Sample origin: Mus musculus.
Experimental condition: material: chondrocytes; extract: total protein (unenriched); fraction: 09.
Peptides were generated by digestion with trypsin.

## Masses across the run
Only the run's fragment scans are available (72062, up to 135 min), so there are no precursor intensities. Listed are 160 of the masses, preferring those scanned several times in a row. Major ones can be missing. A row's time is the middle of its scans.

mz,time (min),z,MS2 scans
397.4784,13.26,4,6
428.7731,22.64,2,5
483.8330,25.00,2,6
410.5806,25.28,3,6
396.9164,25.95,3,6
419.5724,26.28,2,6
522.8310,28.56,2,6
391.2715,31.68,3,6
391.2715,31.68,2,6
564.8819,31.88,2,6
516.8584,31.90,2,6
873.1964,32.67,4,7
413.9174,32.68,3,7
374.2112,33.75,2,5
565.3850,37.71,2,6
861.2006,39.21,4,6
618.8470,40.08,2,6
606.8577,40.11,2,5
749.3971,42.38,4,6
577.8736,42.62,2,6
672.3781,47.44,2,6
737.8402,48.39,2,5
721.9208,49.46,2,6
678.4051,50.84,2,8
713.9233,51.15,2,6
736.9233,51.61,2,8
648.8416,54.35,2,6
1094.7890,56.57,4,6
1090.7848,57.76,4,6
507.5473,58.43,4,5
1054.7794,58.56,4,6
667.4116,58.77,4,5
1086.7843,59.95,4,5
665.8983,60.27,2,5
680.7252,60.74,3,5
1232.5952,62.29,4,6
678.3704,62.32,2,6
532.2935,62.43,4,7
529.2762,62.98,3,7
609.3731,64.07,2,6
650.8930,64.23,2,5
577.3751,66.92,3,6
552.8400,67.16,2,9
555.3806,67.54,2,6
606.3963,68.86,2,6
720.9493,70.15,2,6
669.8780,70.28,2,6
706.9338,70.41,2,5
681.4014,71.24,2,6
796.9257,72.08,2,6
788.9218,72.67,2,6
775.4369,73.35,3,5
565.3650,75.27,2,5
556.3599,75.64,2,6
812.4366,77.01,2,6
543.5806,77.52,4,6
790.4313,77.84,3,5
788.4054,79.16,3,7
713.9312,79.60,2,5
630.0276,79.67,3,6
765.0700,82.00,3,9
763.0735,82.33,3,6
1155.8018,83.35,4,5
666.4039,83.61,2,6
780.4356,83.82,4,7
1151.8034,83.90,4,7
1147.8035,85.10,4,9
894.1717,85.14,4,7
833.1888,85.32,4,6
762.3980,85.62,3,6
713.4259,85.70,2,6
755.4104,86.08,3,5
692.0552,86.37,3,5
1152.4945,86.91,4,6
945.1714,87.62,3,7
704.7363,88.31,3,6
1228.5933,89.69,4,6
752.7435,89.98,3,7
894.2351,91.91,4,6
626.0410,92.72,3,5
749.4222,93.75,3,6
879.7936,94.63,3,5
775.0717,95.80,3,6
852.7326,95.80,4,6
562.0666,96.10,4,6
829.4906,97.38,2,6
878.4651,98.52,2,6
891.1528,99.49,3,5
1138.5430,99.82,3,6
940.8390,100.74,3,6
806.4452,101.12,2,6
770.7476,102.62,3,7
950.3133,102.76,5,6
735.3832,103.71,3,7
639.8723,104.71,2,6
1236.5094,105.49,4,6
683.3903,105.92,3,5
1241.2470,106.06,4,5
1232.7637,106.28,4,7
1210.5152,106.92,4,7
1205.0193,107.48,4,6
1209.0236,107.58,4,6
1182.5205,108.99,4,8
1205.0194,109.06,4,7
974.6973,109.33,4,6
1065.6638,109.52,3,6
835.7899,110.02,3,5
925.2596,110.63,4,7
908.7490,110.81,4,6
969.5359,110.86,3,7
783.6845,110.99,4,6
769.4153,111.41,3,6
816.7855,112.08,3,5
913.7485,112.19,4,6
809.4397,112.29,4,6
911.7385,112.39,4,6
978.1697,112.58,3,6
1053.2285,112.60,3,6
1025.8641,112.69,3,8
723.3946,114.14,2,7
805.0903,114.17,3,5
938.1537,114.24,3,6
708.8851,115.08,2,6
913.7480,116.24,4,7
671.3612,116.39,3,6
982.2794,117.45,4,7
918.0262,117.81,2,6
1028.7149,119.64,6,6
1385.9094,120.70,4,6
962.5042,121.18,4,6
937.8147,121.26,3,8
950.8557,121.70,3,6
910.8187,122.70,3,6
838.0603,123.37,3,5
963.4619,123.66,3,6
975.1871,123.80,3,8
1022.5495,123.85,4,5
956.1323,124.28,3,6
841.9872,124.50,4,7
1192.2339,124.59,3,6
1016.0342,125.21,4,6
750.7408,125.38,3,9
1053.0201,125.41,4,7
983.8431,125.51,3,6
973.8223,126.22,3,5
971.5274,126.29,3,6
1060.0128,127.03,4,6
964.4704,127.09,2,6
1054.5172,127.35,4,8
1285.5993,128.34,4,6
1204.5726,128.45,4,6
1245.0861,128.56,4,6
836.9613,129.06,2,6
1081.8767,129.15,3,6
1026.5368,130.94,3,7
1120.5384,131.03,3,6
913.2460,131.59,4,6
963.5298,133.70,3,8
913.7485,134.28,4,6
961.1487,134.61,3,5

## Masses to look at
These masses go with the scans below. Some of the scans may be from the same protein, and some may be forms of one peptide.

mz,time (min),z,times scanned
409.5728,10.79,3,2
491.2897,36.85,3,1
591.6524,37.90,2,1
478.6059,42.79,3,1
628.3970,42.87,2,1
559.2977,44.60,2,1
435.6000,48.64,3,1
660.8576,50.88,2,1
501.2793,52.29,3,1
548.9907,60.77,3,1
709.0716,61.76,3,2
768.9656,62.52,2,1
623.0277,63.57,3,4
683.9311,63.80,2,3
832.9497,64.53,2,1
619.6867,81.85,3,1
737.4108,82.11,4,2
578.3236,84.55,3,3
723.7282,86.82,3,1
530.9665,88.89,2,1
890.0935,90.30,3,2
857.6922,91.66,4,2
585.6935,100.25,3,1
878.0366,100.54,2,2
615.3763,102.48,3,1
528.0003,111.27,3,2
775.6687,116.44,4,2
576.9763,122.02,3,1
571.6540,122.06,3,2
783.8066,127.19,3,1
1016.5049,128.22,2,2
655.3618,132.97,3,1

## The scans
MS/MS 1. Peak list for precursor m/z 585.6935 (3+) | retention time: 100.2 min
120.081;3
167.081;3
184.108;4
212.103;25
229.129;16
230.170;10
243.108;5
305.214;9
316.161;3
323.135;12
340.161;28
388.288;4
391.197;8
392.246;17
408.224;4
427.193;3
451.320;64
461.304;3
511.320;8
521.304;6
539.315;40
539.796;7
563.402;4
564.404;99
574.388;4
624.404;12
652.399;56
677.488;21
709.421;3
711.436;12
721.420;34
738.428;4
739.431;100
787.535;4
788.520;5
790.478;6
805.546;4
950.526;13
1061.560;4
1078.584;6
Marked peaks:
y1 +K(+304.21): 451.320
y2 +L: 564.404
y3 +I: 677.488
y4 +Q: 805.546
b1 +(+304.21)-S: 392.246
b2 +F: 539.315
b3 +L: 652.399
b4 +S: 739.431
b6 +PN: 950.526
b7 +Q: 1078.584
y4-18: 787.535
y4-17: 788.520
b2-18: 521.304
b4-18: 721.420
b7-17: 1061.560
a2: 511.320
a3: 624.404
a4: 711.436
PN-28 internal: 184.108
PN internal: 212.103
NQ internal: 243.108
PNQ internal: 340.161
SPNQ internal: 427.193
immonium F: 120.081
whole tag: 305.214
Interpretation: (+304.21)-SFLSPNQILK(+304.21), high

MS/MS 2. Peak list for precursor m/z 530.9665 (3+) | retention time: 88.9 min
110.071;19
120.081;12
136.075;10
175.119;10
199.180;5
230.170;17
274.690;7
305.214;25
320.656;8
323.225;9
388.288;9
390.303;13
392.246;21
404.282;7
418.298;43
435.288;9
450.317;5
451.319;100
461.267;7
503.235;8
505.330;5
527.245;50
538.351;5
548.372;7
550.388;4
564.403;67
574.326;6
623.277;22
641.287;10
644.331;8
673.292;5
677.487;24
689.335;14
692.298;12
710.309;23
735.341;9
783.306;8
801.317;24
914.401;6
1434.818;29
Marked peaks:
y1 +K(+304.21): 451.319
y2 +L: 564.403
y3 +L: 677.487
b2 +(+304.21)-AC(+47.98): 527.245
b3 +N: 641.287
b4 +C(+57.02): 801.317
b5 +L: 914.401
b3-18: 623.277
b4-18: 783.306
whole tag: 305.214
Interpretation: (+304.21)-AC(+47.98)NC(+57.02)LLLK(+304.21), fairly high

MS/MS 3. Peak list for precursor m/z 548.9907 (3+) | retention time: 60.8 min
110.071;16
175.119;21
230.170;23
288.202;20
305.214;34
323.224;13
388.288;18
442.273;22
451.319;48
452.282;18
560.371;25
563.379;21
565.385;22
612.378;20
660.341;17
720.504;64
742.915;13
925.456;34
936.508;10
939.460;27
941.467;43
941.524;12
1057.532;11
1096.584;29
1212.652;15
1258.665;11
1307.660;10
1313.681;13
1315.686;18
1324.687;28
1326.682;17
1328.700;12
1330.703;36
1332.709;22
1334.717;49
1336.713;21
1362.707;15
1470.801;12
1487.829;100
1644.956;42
Marked peaks:
y1 +K(+304.21): 451.319
y3 +LR: 720.504
b1 +(+304.21)-F: 452.282
b5: 925.456
parent: 1644.956
whole tag: 305.214
Interpretation: (+304.21)-FTQEDLRK(+304.21), fairly high

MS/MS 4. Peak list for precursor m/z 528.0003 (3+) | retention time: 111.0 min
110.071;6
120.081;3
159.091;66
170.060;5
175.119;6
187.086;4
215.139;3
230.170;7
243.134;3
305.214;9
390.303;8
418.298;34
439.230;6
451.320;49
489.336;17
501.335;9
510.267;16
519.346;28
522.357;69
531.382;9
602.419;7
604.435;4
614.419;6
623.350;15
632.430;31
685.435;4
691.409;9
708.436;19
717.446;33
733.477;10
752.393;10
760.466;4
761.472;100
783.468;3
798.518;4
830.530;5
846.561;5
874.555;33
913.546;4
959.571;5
Marked peaks:
y1 +K(+304.21): 451.320
y2 +A: 522.357
y3 +W: 708.436
b1 +(+304.21)-L: 418.298
b2 +T: 519.346
b3 +L: 632.430
b4 +E: 761.472
b5 +L: 874.555
y3-17: 691.409
b2-18: 501.335
b3-18: 614.419
a1: 390.303
a3: 604.435
a4: 733.477
a5: 846.561
TL internal: 215.139
LE internal: 243.134
immonium W: 159.091
whole tag: 305.214
Interpretation: (+304.21)-LTLELWAK(+304.21), high
Further peaks fit a co-eluting peptide: (+304.21)-LALDIEIATYR [z=3] - y1 175.119, y3 439.230, b2 489.336, y4 510.267, b3 602.419, y5 623.350, b4 717.446, y6 752.393, b5 830.530, b6 959.571

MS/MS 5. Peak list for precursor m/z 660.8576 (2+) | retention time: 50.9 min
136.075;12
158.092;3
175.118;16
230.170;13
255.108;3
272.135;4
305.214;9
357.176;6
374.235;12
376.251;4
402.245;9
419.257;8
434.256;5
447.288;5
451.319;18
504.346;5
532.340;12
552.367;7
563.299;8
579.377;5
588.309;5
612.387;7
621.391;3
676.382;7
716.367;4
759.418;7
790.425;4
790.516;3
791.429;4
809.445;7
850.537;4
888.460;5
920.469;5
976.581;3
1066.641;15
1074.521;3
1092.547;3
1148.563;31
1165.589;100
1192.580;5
Marked peaks:
y1 +R: 175.118
y3 +LN: 402.245
b1 +(+304.21)-E: 434.256
b2 +E: 563.299
b3 +I: 676.382
b4 +N: 790.425
y1-17: 158.092
y2-17: 272.135
whole tag: 305.214
Interpretation: (+304.21)-EEINELNR, fairly high

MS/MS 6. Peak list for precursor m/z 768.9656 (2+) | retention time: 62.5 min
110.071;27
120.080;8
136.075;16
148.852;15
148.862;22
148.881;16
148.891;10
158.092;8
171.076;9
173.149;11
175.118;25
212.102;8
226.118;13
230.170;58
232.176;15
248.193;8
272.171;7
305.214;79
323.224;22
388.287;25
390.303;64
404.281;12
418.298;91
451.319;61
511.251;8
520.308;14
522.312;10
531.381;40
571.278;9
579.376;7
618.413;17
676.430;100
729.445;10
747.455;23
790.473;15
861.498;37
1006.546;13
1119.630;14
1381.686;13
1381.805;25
Marked peaks:
y1 +K(+304.21): 451.319
y2 +Q: 579.376
y3 +P: 676.430
y4 +N: 790.473
y6 +SE: 1006.546
y7 +I: 1119.630
b1 +(+304.21)-I: 418.298
b2 +I: 531.381
b3 +S: 618.413
b4 +E: 747.455
b5 +N: 861.498
b4-18: 729.445
a1: 390.303
NP internal: 212.102
PQ internal: 226.118
whole tag: 305.214
Interpretation: (+304.21)-IISENPQK(+304.21), high

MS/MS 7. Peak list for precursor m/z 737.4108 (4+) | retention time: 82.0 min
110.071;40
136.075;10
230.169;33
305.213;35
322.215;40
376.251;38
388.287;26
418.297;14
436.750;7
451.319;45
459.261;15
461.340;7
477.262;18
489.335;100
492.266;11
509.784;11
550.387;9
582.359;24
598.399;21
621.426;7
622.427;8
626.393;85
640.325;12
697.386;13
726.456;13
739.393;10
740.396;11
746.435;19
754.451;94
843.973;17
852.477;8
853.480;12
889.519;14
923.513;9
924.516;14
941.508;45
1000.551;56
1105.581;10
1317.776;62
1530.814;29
Marked peaks:
y1 +K(+304.21): 451.319
y2 +M: 582.359
y3 +D: 697.386
y5 +PF: 941.508
y9^2+: 843.973
b1 +(+304.21)-A: 376.251
b2 +L: 489.335
b3 +H: 626.393
b4 +Q: 754.451
b5^2+ +Y: 459.261
b6^2+ +T: 509.784
b6-18: 1000.551
a2: 461.340
a3: 598.399
a4: 726.456
PSEK(+304.21) internal: 746.435
immonium H: 110.071
immonium Y: 136.075
whole tag: 305.213
Interpretation: (+304.21)-ALHQYTLEPSEK(+304.21)PFDMK(+304.21), high
Further peaks fit a co-eluting peptide: (+304.21)-GDYVLAVK(+304.21) [z=2] - b2 477.262, y2 550.387, y3 621.426, b3 640.325, b4 739.393, b5 852.477, b6 923.513

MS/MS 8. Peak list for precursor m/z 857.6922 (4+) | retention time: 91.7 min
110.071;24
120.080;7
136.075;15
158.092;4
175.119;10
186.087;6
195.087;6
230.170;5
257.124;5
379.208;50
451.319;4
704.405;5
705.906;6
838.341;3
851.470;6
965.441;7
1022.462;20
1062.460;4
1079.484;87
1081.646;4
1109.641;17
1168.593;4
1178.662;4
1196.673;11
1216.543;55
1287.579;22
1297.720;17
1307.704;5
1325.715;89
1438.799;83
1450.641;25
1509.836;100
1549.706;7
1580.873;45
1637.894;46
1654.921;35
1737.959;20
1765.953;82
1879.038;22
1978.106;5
Marked peaks:
y1 +R: 175.119
y3 +GF: 379.208
y9: 965.441
y10 +G: 1022.462
y11 +G: 1079.484
y12 +H: 1216.543
y13 +A: 1287.579
y14 +Y: 1450.641
y15 +V: 1549.706
b6: 1109.641
b7 +S: 1196.673
b8 +E: 1325.715
b9 +L: 1438.799
b10 +A: 1509.836
b11 +A: 1580.873
b12 +G: 1637.894
b13 +Q: 1765.953
b14 +L: 1879.038
b15 +V: 1978.106
y1-17: 158.092
y11-17: 1062.460
b3-17: 704.405
b4-17: 851.470
b7-18: 1178.662
b8-18: 1307.704
a6: 1081.646
a8: 1297.720
a13: 1737.959
GQ internal: 186.087
HG internal: 195.087
QQ internal: 257.124
immonium H: 110.071
immonium F: 120.080
immonium Y: 136.075
Interpretation: (+304.21)-RPYFLQSELAAGQLVYAHGGGGTQQDGFR, high

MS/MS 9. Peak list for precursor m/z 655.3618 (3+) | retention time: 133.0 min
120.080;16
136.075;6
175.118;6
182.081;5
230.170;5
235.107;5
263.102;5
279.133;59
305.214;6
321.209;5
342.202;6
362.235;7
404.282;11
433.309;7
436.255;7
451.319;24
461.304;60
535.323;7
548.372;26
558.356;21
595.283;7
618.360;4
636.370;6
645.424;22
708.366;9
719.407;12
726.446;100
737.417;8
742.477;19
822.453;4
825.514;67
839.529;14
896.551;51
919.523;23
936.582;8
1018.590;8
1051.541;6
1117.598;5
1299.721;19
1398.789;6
Marked peaks:
y1 +Y: 182.081
y2 +P: 279.133
b1 +(+304.21)-G: 362.235
b2 +V: 461.304
b3 +P: 558.356
b5 +PA: 726.446
b6 +V: 825.514
b7 +A: 896.551
a2: 433.309
DF-28 internal: 235.107
DF internal: 263.102
LLD internal: 342.202
PPAVA internal: 436.255
immonium F: 120.080
immonium Y: 136.075
whole tag: 305.214
Interpretation: (+304.21)-GVPPAVALLDFATEPY, high

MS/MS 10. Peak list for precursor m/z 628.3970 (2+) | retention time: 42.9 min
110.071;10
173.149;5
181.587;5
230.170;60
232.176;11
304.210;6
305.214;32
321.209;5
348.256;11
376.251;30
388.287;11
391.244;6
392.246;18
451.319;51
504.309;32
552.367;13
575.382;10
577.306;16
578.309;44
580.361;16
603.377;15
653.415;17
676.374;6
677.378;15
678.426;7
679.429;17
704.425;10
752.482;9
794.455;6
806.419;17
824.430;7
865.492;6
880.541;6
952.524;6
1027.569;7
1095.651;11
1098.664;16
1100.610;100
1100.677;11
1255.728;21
Marked peaks:
y1 +K(+304.21): 451.319
y2 +T: 552.367
y4 +SL: 752.482
y6 +AG: 880.541
b1 +(+304.21)-A: 376.251
b3 +AG: 504.309
b5 +SL: 704.425
a1: 348.256
whole tag: 305.214
Interpretation: (+304.21)-AAGSLTK(+304.21), fairly high

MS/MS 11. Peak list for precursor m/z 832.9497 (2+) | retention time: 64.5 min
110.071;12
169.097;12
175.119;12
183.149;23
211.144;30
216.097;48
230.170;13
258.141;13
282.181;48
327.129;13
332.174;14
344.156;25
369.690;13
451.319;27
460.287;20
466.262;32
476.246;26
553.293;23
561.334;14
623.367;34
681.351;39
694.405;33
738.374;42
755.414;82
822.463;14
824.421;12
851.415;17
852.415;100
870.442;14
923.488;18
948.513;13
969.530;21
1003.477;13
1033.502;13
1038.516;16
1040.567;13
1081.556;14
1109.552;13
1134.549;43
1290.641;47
Marked peaks:
y1 +K(+304.21): 451.319
y3 +GD: 623.367
y4 +A: 694.405
y5 +Q: 822.463
y6 +F: 969.530
y7 +A: 1040.567
b2 +SQ: 216.097
b3 +Q: 344.156
b3-17: 327.129
APL internal: 282.181
Interpretation: SQQAPLAFQAGDK(+304.21), high

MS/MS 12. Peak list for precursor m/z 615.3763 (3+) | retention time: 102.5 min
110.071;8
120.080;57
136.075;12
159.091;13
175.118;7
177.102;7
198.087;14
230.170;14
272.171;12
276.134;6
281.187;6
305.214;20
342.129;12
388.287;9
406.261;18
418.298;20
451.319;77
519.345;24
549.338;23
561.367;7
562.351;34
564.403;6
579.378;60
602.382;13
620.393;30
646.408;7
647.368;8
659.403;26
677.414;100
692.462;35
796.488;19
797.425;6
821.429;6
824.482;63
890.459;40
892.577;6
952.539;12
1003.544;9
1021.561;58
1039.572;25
Marked peaks:
y1 +K(+304.21): 451.319
y2 +Q: 579.378
y3 +I: 692.462
y5 +SL: 892.577
b1 +(+304.21)-T: 406.261
b2 +I: 519.345
b3 +T: 620.393
b4 +G: 677.414
b5 +F: 824.482
b6 +Q: 952.539
b7 +S: 1039.572
y2-18: 561.367
y2-17: 562.351
b3-18: 602.382
b4-18: 659.403
b7-18: 1021.561
a5: 796.488
FQ internal: 276.134
immonium F: 120.080
whole tag: 305.214
Interpretation: (+304.21)-TITGFQSLIQK(+304.21), high

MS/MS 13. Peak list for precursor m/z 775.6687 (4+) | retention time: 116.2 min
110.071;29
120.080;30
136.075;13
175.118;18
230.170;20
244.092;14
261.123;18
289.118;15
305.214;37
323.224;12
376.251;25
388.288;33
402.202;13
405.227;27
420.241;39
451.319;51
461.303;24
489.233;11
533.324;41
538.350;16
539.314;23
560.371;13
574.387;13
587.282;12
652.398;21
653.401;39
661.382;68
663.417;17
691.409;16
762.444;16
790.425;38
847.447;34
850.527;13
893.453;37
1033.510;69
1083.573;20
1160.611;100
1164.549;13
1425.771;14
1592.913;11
Marked peaks:
y1 +R: 175.118
y3 +MV: 405.227
y7: 893.453
y10 +PGL: 1160.611
y11 +K(+304.21): 1592.913
b1 +(+304.21)-D: 420.241
b2 +I: 533.324
b3 +Q: 661.382
b4 +E: 790.425
b5 +G: 847.447
b7 +AD: 1033.510
b8 +M: 1164.549
GAD internal: 244.092
PY internal: 261.123
PYLD internal: 489.233
MVK(+304.21) internal: 663.417
immonium Y: 136.075
whole tag: 305.214
Interpretation: (+304.21)-DIQEGADMLMVK(+304.21)PGLPYLDMVR, high

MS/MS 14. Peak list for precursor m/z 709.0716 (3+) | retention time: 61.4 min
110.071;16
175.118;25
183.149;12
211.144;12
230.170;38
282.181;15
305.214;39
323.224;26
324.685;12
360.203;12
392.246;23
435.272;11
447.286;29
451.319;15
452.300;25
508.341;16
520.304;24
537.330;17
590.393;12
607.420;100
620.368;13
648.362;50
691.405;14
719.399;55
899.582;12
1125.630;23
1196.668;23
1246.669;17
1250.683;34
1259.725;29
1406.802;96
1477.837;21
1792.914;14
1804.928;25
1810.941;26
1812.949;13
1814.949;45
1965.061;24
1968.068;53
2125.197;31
Marked peaks:
y1 +R: 175.118
y2 +K(+304.21): 607.420
y7: 1125.630
y8 +A: 1196.668
y10 +PL: 1406.802
y11 +A: 1477.837
b1 +(+304.21)-S: 392.246
b2 +Q: 520.304
b3 +Q: 648.362
b4 +A: 719.399
y2-17: 590.393
a3: 620.368
a4: 691.405
parent: 2125.197
PL-28 internal: 183.149
PL internal: 211.144
APL internal: 282.181
whole tag: 305.214
Interpretation: (+304.21)-SQQAPLAFQAGDK(+304.21)R, high

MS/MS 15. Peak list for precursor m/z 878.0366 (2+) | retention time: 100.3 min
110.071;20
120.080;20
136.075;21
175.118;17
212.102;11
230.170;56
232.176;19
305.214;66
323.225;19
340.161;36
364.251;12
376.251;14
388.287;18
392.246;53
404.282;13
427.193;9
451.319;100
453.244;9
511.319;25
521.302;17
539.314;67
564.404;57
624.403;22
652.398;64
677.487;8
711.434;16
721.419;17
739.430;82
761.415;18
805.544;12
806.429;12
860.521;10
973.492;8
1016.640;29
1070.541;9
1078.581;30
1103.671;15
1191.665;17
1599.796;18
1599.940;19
Same neutral mass as scan 1, at another charge and at about the same time. The peaks in common include that scan's b2, b3, b4, b7, y1, y2, y3 and y4.
Marked peaks:
y1 +K(+304.21): 451.319
y2 +L: 564.404
y3 +I: 677.487
y4 +Q: 805.544
y6 +PN: 1016.640
y7 +S: 1103.671
b1 +(+304.21)-S: 392.246
b2 +F: 539.314
b3 +L: 652.398
b4 +S: 739.430
b7 +PNQ: 1078.581
b8 +I: 1191.665
b2-18: 521.302
b4-18: 721.419
a1: 364.251
a2: 511.319
a3: 624.403
a4: 711.434
PN internal: 212.102
PNQ internal: 340.161
SPNQ internal: 427.193
PNQI internal: 453.244
immonium F: 120.080
whole tag: 305.214
Interpretation: (+304.21)-SFLSPNQILK(+304.21), high

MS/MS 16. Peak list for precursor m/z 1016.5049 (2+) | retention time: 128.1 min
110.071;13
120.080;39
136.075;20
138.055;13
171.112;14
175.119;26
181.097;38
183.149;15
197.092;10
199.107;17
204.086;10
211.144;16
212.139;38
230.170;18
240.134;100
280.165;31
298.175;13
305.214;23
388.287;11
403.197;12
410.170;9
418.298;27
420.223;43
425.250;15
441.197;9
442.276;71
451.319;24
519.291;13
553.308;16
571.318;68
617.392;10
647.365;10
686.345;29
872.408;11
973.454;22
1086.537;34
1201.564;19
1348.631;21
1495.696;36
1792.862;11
Marked peaks: none
Interpretation: no reliable match

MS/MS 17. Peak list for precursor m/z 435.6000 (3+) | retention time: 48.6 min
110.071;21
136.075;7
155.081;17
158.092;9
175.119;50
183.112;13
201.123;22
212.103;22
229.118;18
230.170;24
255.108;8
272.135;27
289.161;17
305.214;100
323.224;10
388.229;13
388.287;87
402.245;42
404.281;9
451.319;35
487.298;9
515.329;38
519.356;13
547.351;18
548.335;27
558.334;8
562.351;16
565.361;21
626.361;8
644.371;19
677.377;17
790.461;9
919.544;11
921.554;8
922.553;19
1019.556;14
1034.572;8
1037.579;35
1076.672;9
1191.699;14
Marked peaks:
y1 +R: 175.119
y2 +N: 289.161
y3 +I: 402.245
y4 +L: 515.329
y5 +E: 644.371
y6 +K(+304.21): 1076.672
y7 +D: 1191.699
b2 +ID: 229.118
b4 +K(+304.21)E: 790.461
y1-17: 158.092
y2-17: 272.135
y5-18: 626.361
a2: 201.123
DK(+304.21)E internal: 677.377
whole tag: 305.214
Interpretation: IDK(+304.21)ELINR, high

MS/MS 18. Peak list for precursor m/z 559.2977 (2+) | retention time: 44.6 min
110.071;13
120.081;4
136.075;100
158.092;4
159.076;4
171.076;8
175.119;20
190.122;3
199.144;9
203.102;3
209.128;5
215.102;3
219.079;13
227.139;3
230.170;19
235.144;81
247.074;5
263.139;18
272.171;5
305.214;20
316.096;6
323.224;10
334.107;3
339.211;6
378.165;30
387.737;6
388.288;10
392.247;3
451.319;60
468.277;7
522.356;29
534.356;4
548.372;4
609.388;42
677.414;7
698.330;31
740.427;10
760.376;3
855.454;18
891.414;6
Marked peaks:
y1 +K(+304.21): 451.319
y2 +A: 522.356
y3 +S: 609.388
y4 +M: 740.427
y5 +D: 855.454
b2 +YV: 263.139
b3 +D: 378.165
a2: 235.144
SA internal: 159.076
VD internal: 215.102
MS internal: 219.079
DM internal: 247.074
DMS-18 internal: 316.096
DMS internal: 334.107
immonium Y: 136.075
whole tag: 305.214
Interpretation: YVDMSAK(+304.21), high

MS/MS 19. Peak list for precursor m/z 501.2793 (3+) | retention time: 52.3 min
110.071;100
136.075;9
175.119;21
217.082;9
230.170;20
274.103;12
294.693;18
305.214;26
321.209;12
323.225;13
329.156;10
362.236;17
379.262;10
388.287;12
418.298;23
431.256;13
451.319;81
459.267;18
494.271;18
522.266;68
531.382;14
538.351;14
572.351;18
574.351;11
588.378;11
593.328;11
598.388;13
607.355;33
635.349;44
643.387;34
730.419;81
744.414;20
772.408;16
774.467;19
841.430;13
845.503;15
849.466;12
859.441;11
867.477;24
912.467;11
Marked peaks:
y1 +R: 175.119
y4 +LNG: 459.267
y5 +I: 572.351
y6 +A: 643.387
y7 +S: 730.419
y8 +H: 867.477
b1 +(+304.21)-G: 362.236
b2 +C(+57.02): 522.266
b3 +L: 635.349
b4 +H: 772.408
b5 +S: 859.441
y3-17: 329.156
y8-18: 849.466
b5-18: 841.430
b6-18: 912.467
a2: 494.271
a3: 607.355
a4: 744.414
immonium H: 110.071
whole tag: 305.214
Interpretation: (+304.21)-GC(+57.02)LHSAILNGR, high

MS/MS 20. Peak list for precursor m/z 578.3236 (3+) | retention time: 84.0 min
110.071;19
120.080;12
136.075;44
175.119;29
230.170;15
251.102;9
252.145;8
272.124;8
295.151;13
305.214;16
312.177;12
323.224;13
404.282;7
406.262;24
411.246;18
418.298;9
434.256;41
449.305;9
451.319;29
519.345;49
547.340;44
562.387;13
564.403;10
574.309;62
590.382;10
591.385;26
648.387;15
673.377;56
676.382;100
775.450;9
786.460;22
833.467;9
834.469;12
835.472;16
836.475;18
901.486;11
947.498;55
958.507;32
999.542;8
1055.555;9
Marked peaks:
y1 +R: 175.119
y2 +H: 312.177
y3 +V: 411.246
y4 +Y: 574.309
y5 +V: 673.377
y6 +I: 786.460
y7 +D: 901.486
y8 +G: 958.507
b1 +(+304.21)-E: 434.256
b2 +L: 547.340
b3 +E: 676.382
b4 +V: 775.450
b6 +GD: 947.498
y2-17: 295.151
a1: 406.262
a2: 519.345
a3: 648.387
VGD internal: 272.124
immonium H: 110.071
immonium Y: 136.075
whole tag: 305.214
Interpretation: (+304.21)-ELEVGDIVYVHR, high

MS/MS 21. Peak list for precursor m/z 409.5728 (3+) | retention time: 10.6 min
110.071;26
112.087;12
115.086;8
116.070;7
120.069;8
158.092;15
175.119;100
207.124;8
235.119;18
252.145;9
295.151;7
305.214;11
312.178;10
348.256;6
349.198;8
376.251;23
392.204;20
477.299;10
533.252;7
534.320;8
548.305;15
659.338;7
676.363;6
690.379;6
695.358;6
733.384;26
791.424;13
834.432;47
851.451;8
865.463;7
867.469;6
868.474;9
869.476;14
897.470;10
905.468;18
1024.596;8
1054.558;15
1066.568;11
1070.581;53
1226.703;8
Marked peaks:
y1 +R: 175.119
y2 +H: 312.178
y7: 851.451
b1 +(+304.21)-A: 376.251
b2 +T: 477.299
b3 +G: 534.320
y1-17: 158.092
y2-17: 295.151
y3-17: 392.204
y4-17: 548.305
y5-17: 676.363
y6-17: 733.384
y7-17: 834.432
a1: 348.256
parent: 1226.703
PH-28 internal: 207.124
PH internal: 235.119
immonium H: 110.071
immonium R-17: 112.087
whole tag: 305.214
Interpretation: (+304.21)-ATGQRPHR, high

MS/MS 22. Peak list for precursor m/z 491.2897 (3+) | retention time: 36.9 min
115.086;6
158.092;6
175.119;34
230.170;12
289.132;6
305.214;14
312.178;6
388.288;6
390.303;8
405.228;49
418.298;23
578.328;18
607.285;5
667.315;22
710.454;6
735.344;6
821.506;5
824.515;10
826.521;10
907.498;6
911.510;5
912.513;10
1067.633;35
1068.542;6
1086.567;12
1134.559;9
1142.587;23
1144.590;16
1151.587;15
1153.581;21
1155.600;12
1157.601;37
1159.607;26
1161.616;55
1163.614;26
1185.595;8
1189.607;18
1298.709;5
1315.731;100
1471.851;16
Marked peaks:
y1 +R: 175.119
y3 +VM: 405.228
y5 +SD: 607.285
y6 +Q: 735.344
b4: 1067.633
y1-17: 158.092
y2-17: 289.132
parent: 1471.851
whole tag: 305.214
Interpretation: (+304.21)-K(+304.21)QSDVMR, high

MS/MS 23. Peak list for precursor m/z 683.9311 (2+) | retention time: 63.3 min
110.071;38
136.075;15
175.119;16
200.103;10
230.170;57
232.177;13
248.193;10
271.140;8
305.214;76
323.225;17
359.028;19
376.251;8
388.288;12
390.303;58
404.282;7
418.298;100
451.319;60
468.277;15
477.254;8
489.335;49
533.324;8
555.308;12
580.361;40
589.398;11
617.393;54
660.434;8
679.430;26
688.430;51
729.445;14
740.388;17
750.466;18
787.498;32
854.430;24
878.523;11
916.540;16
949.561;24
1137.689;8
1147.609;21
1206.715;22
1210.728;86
Marked peaks:
y1 +K(+304.21): 451.319
y2 +E: 580.361
y3 +V: 679.430
y4 +A: 750.466
y5 +Q: 878.523
y6 +A: 949.561
b1 +(+304.21)-I: 418.298
b2 +A: 489.335
b3 +Q: 617.393
b4 +A: 688.430
b5 +V: 787.498
b6 +E: 916.540
a1: 390.303
a3: 589.398
a4: 660.434
AQ internal: 200.103
AQA internal: 271.140
whole tag: 305.214
Interpretation: (+304.21)-IAQAVEK(+304.21), high

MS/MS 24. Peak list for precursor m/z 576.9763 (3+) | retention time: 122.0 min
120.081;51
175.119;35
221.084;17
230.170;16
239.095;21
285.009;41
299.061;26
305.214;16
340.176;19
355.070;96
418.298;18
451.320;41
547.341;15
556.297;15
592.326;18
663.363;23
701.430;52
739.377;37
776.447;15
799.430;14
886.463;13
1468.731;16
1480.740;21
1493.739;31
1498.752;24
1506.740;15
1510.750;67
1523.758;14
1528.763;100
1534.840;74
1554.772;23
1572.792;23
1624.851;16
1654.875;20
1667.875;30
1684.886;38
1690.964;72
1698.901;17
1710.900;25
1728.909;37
Marked peaks:
y1 +R: 175.119
y7: 701.430
b3 +(+304.21)-TGE: 592.326
b4 +A: 663.363
b5 +I: 776.447
parent: 1728.909
whole tag: 305.214
Interpretation: (+304.21)-TGEAIVDAALSALR, carrying a calcium ion in place of two protons (+37.947 Da) at an undetermined site, low

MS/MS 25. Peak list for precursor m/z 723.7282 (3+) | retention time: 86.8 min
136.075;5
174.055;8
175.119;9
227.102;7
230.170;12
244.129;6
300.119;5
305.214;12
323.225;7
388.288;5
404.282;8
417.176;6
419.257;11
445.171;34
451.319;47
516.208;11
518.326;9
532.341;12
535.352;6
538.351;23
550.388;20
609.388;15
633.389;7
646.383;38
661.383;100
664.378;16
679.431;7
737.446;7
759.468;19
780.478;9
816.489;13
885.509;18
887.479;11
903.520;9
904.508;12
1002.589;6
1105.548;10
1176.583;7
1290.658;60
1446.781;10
Marked peaks:
y1 +K(+304.21): 451.319
y2 +V: 550.388
y3 +E: 679.431
y4 +T: 780.478
b1 +(+304.21)-N: 419.257
b2 +L: 532.341
b3 +E: 661.383
b5 +PE: 887.479
b6 +W(+31.99): 1105.548
b7 +A: 1176.583
a3: 633.389
AAT internal: 244.129
PEW(+31.99) internal: 445.171
PEW(+31.99)A internal: 516.208
whole tag: 305.214
Interpretation: (+304.21)-NLEPEW(+31.99)AAAATEVK(+304.21), fairly high

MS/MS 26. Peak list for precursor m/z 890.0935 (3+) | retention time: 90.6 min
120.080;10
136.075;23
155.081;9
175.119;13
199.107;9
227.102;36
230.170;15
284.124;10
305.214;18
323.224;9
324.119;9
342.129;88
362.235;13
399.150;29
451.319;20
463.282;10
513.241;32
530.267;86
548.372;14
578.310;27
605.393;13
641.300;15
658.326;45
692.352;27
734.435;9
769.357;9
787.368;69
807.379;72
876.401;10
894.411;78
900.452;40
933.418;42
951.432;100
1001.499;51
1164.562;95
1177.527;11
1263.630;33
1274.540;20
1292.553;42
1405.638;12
Marked peaks:
y1 +R: 175.119
y5: 530.267
y6 +Q: 658.326
y7 +E: 787.368
y8 +I: 900.452
y9 +T: 1001.499
y10 +Y: 1164.562
y11 +V: 1263.630
b1 +(+304.21)-G: 362.235
b2 +T: 463.282
b3 +D: 578.310
b4 +N: 692.352
b5 +D: 807.379
b6 +S: 894.411
b7 +G: 951.432
b9 +PE: 1177.527
b10 +D: 1292.553
b11 +L: 1405.638
y5-17: 513.241
y6-17: 641.300
y7-18: 769.357
b6-18: 876.401
b7-18: 933.418
b10-18: 1274.540
GP internal: 155.081
PE-28 internal: 199.107
PE internal: 227.102
GPE internal: 284.124
PED-18 internal: 324.119
PED internal: 342.129
GPED internal: 399.150
immonium Y: 136.075
whole tag: 305.214
Interpretation: (+304.21)-GTDNDSGPEDLVYTIEQPSNGR, high

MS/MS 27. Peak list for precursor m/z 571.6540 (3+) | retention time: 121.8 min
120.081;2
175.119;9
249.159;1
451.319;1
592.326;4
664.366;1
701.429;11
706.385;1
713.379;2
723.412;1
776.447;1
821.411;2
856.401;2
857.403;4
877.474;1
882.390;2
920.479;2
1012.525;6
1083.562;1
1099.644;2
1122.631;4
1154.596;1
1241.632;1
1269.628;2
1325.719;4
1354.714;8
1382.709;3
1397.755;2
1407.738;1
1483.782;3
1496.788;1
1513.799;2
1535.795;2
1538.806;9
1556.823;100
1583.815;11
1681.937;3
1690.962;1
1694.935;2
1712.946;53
Marked peaks:
y1 +R: 175.119
y7: 701.429
y11: 1099.644
b7: 1012.525
b8 +A: 1083.562
b9 +A: 1154.596
b11 +LS: 1354.714
b12-18: 1407.738
parent: 1712.946
Interpretation: (+304.21)-TGEAIVDAALSALR with a sodium ion in place of a proton (+21.982 Da) (unlocalised), low

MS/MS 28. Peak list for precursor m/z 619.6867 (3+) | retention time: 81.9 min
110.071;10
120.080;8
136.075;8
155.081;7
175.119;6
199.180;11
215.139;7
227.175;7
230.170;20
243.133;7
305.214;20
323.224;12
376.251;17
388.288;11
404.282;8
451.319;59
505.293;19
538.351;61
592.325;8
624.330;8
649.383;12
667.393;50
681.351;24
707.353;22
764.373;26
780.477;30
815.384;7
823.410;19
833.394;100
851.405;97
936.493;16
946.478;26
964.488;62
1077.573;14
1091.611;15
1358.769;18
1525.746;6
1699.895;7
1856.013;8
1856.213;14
Marked peaks:
y1 +K(+304.21): 451.319
y2 +S: 538.351
y3 +E: 667.393
y4 +L: 780.477
b1 +(+304.21)-A: 376.251
b2 +E: 505.293
b3 +S: 592.325
b4 +D: 707.353
b5 +G: 764.373
b6 +S: 851.405
b7 +L: 964.488
b8 +L: 1077.573
y3-18: 649.383
b6-18: 833.394
b7-18: 946.478
a6: 823.410
a7: 936.493
LL-28 internal: 199.180
LE-28 internal: 215.139
LL internal: 227.175
LE internal: 243.133
whole tag: 305.214
Interpretation: (+304.21)-AESDGSLLLESK(+304.21), high

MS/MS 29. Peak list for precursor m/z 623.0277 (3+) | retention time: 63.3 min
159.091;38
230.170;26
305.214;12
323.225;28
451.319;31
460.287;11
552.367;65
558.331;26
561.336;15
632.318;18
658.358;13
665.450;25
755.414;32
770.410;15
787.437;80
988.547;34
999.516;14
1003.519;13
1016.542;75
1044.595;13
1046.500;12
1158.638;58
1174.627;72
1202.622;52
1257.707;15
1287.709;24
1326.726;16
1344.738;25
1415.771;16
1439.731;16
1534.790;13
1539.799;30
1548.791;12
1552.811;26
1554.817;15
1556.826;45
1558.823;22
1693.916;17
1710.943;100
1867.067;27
Marked peaks:
y1 +K(+304.21): 451.319
y2 +T: 552.367
y3 +I: 665.450
b4: 787.437
b6 +TQ: 1016.542
b7 +W: 1202.622
b8^2+ +I: 658.358
b2-17: 558.331
b4-17: 770.410
b6-17: 999.516
a6: 988.547
a7: 1174.627
parent: 1867.067
immonium W: 159.091
whole tag: 305.214
Interpretation: (+304.21)-RNPDTQWITK(+304.21), high

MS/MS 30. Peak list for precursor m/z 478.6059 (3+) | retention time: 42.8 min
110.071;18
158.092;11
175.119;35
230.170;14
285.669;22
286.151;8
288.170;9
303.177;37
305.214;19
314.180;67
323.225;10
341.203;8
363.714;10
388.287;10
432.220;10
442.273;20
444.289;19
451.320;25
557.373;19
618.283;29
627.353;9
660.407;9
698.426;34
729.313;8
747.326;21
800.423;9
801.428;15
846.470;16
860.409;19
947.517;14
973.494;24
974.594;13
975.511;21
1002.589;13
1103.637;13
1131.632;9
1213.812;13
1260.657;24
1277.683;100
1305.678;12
Marked peaks:
y1 +R: 175.119
y2 +Q: 303.177
y3 +E: 432.220
y5 +GE: 618.283
y6 +E: 747.326
y7 +L: 860.409
y8 +L: 973.494
b6: 1002.589
b7 +E: 1131.632
y1-17: 158.092
y2-17: 286.151
y6-18: 729.313
b2-17: 557.373
a6: 974.594
a7: 1103.637
whole tag: 305.214
Interpretation: (+304.21)-RLLEGEEQR, high

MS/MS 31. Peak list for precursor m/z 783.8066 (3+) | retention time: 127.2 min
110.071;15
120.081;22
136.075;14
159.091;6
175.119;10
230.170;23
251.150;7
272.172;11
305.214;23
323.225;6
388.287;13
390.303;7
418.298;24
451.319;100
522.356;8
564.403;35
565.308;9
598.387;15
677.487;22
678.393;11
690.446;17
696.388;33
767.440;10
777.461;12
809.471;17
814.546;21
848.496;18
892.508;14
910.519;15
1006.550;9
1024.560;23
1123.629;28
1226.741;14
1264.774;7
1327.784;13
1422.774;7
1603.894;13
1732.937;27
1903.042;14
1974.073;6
Marked peaks:
y1 +K(+304.21): 451.319
y2 +I: 564.403
y3 +L: 677.487
y4 +H: 814.546
b1 +(+304.21)-I: 418.298
b3 +YD: 696.388
b4 +I: 809.471
b5 +T: 910.519
b6 +N: 1024.560
b7 +V: 1123.629
b10 +LEG: 1422.774
b5-18: 892.508
b6-18: 1006.550
a1: 390.303
IH internal: 251.150
immonium H: 110.071
immonium Y: 136.075
whole tag: 305.214
Interpretation: (+304.21)-IYDITNVLEGIHLIK(+304.21), high

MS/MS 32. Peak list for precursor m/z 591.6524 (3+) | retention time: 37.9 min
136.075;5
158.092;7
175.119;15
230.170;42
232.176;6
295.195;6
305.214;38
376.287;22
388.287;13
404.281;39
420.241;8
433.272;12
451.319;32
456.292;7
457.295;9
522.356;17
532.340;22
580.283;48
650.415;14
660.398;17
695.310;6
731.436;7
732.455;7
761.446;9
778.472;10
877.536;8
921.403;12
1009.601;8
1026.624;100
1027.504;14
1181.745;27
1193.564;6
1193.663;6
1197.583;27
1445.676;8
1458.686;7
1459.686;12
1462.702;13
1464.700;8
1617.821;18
Marked peaks:
y1 +R: 175.119
y5: 580.283
y6 +D: 695.310
y8 +PE: 921.403
b1 +(+304.21)-N(+0.98): 420.241
b5: 1193.663
y1-17: 158.092
immonium Y: 136.075
whole tag: 305.214
Interpretation: (+304.21)-N(+0.98)K(+304.21)PEDYQGGR, high

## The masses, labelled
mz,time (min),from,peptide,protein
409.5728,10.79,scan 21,(+304.21)-ATGQRPHR,Wars1
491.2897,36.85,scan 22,(+304.21)-K(+304.21)QSDVMR,Rpl15
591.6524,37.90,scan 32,(+304.21)-N(+0.98)K(+304.21)PEDYQGGR,Pdia6
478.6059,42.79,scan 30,(+304.21)-RLLEGEEQR,"Krt81 (or a close relative), a contaminant"
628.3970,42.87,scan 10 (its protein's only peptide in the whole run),(+304.21)-AAGSLTK(+304.21),Cfap61 (rests on one peptide)
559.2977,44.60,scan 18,YVDMSAK(+304.21),Atp5po
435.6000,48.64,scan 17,IDK(+304.21)ELINR,Wars1
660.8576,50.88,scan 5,(+304.21)-EEINELNR,"Krt81 (or a close relative), a contaminant"
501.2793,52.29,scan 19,(+304.21)-GC(+57.02)LHSAILNGR,Cspg4
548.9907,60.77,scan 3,(+304.21)-FTQEDLRK(+304.21),Cspg4
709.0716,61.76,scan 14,(+304.21)-SQQAPLAFQAGDK(+304.21)R,Cspg4
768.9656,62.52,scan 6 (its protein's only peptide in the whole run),(+304.21)-IISENPQK(+304.21),Acsf3 (rests on one peptide)
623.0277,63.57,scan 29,(+304.21)-RNPDTQWITK(+304.21),Rpl15
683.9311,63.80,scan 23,(+304.21)-IAQAVEK(+304.21),Eno3
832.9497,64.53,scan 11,SQQAPLAFQAGDK(+304.21),Cspg4
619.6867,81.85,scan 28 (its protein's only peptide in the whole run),(+304.21)-AESDGSLLLESK(+304.21),Ppp4r3a (or a close relative) (rests on one peptide)
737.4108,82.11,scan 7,(+304.21)-ALHQYTLEPSEK(+304.21)PFDMK(+304.21),Copg2
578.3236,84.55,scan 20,(+304.21)-ELEVGDIVYVHR,Cspg4
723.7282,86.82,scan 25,(+304.21)-NLEPEW(+31.99)AAAATEVK(+304.21),Pdia6
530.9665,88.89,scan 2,(+304.21)-AC(+47.98)NC(+57.02)LLLK(+304.21),Eno3 (or a close relative)
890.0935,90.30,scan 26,(+304.21)-GTDNDSGPEDLVYTIEQPSNGR,Cspg4
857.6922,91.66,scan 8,(+304.21)-RPYFLQSELAAGQLVYAHGGGGTQQDGFR,Cspg4
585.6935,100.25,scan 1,(+304.21)-SFLSPNQILK(+304.21),Atp5po
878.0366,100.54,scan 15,(+304.21)-SFLSPNQILK(+304.21),Atp5po
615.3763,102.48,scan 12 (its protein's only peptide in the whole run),(+304.21)-TITGFQSLIQK(+304.21),Mtmr10 (rests on one peptide)
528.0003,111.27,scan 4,(+304.21)-LTLELWAK(+304.21),Cspg4
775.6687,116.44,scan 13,(+304.21)-DIQEGADMLMVK(+304.21)PGLPYLDMVR,Alad
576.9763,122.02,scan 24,"(+304.21)-TGEAIVDAALSALR plus a calcium ion in place of two protons (+37.947 Da), site not determined (only a guess)","Pdia6, if the peptide is right"
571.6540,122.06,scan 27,"(+304.21)-TGEAIVDAALSALR, carrying a sodium ion in place of a proton (+21.982 Da) at an undetermined site (only a guess)","Pdia6, if the peptide is right"
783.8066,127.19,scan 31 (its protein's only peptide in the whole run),(+304.21)-IYDITNVLEGIHLIK(+304.21),E2f3 (rests on one peptide)
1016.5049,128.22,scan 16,no label,-
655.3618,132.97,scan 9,(+304.21)-GVPPAVALLDFATEPY,Cspg4

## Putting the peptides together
- Scans 1, 15 and 18: 2 peptides of ATP synthase peripheral stalk subunit OSCP, mitochondrial (Atp5po, Q9DB20). These scans cover residues 163-172 and 193-199 of its 213 residues.
- Scans 2 and 23: 2 peptides of Beta-enolase (Eno3, P21550). These scans cover residues 328-334 and 336-343 of its 434 residues. 1 of the peptides could also come from a close relative.
- Scans 3, 4, 8, 9, 11, 14, 19, 20 and 26: 9 peptides of Chondroitin sulfate proteoglycan 4 (Cspg4, Q8VHY0). These scans cover residues 169-179, 235-248, 621-632, 1086-1093, 1504-1525, 1776-1804 and 2147-2170 of its 2327 residues.
- Scans 5 and 30: 2 peptides of Keratin, type II cuticular Hb1 (Krt81, Q9ERE2), a common contaminant. These scans cover residues 320-327 and 408-416 of its 481 residues. Each could also come from a close relative.
- Scans 17 and 21: 2 peptides of Tryptophan--tRNA ligase, cytoplasmic (Wars1, P32921). These scans cover residues 116-123 and 127-134 of its 481 residues.
- Scans 22 and 29: 2 peptides of Large ribosomal subunit protein eL15 (Rpl15, Q9CZM2). These scans cover residues 14-20 and 144-153 of its 204 residues.
- Scans 25 and 32: 2 peptides of Protein disulfide-isomerase A6 (Pdia6, Q922R8). These scans cover residues 109-118 and 195-208 of its 440 residues. Scans 24 and 27 may belong here too.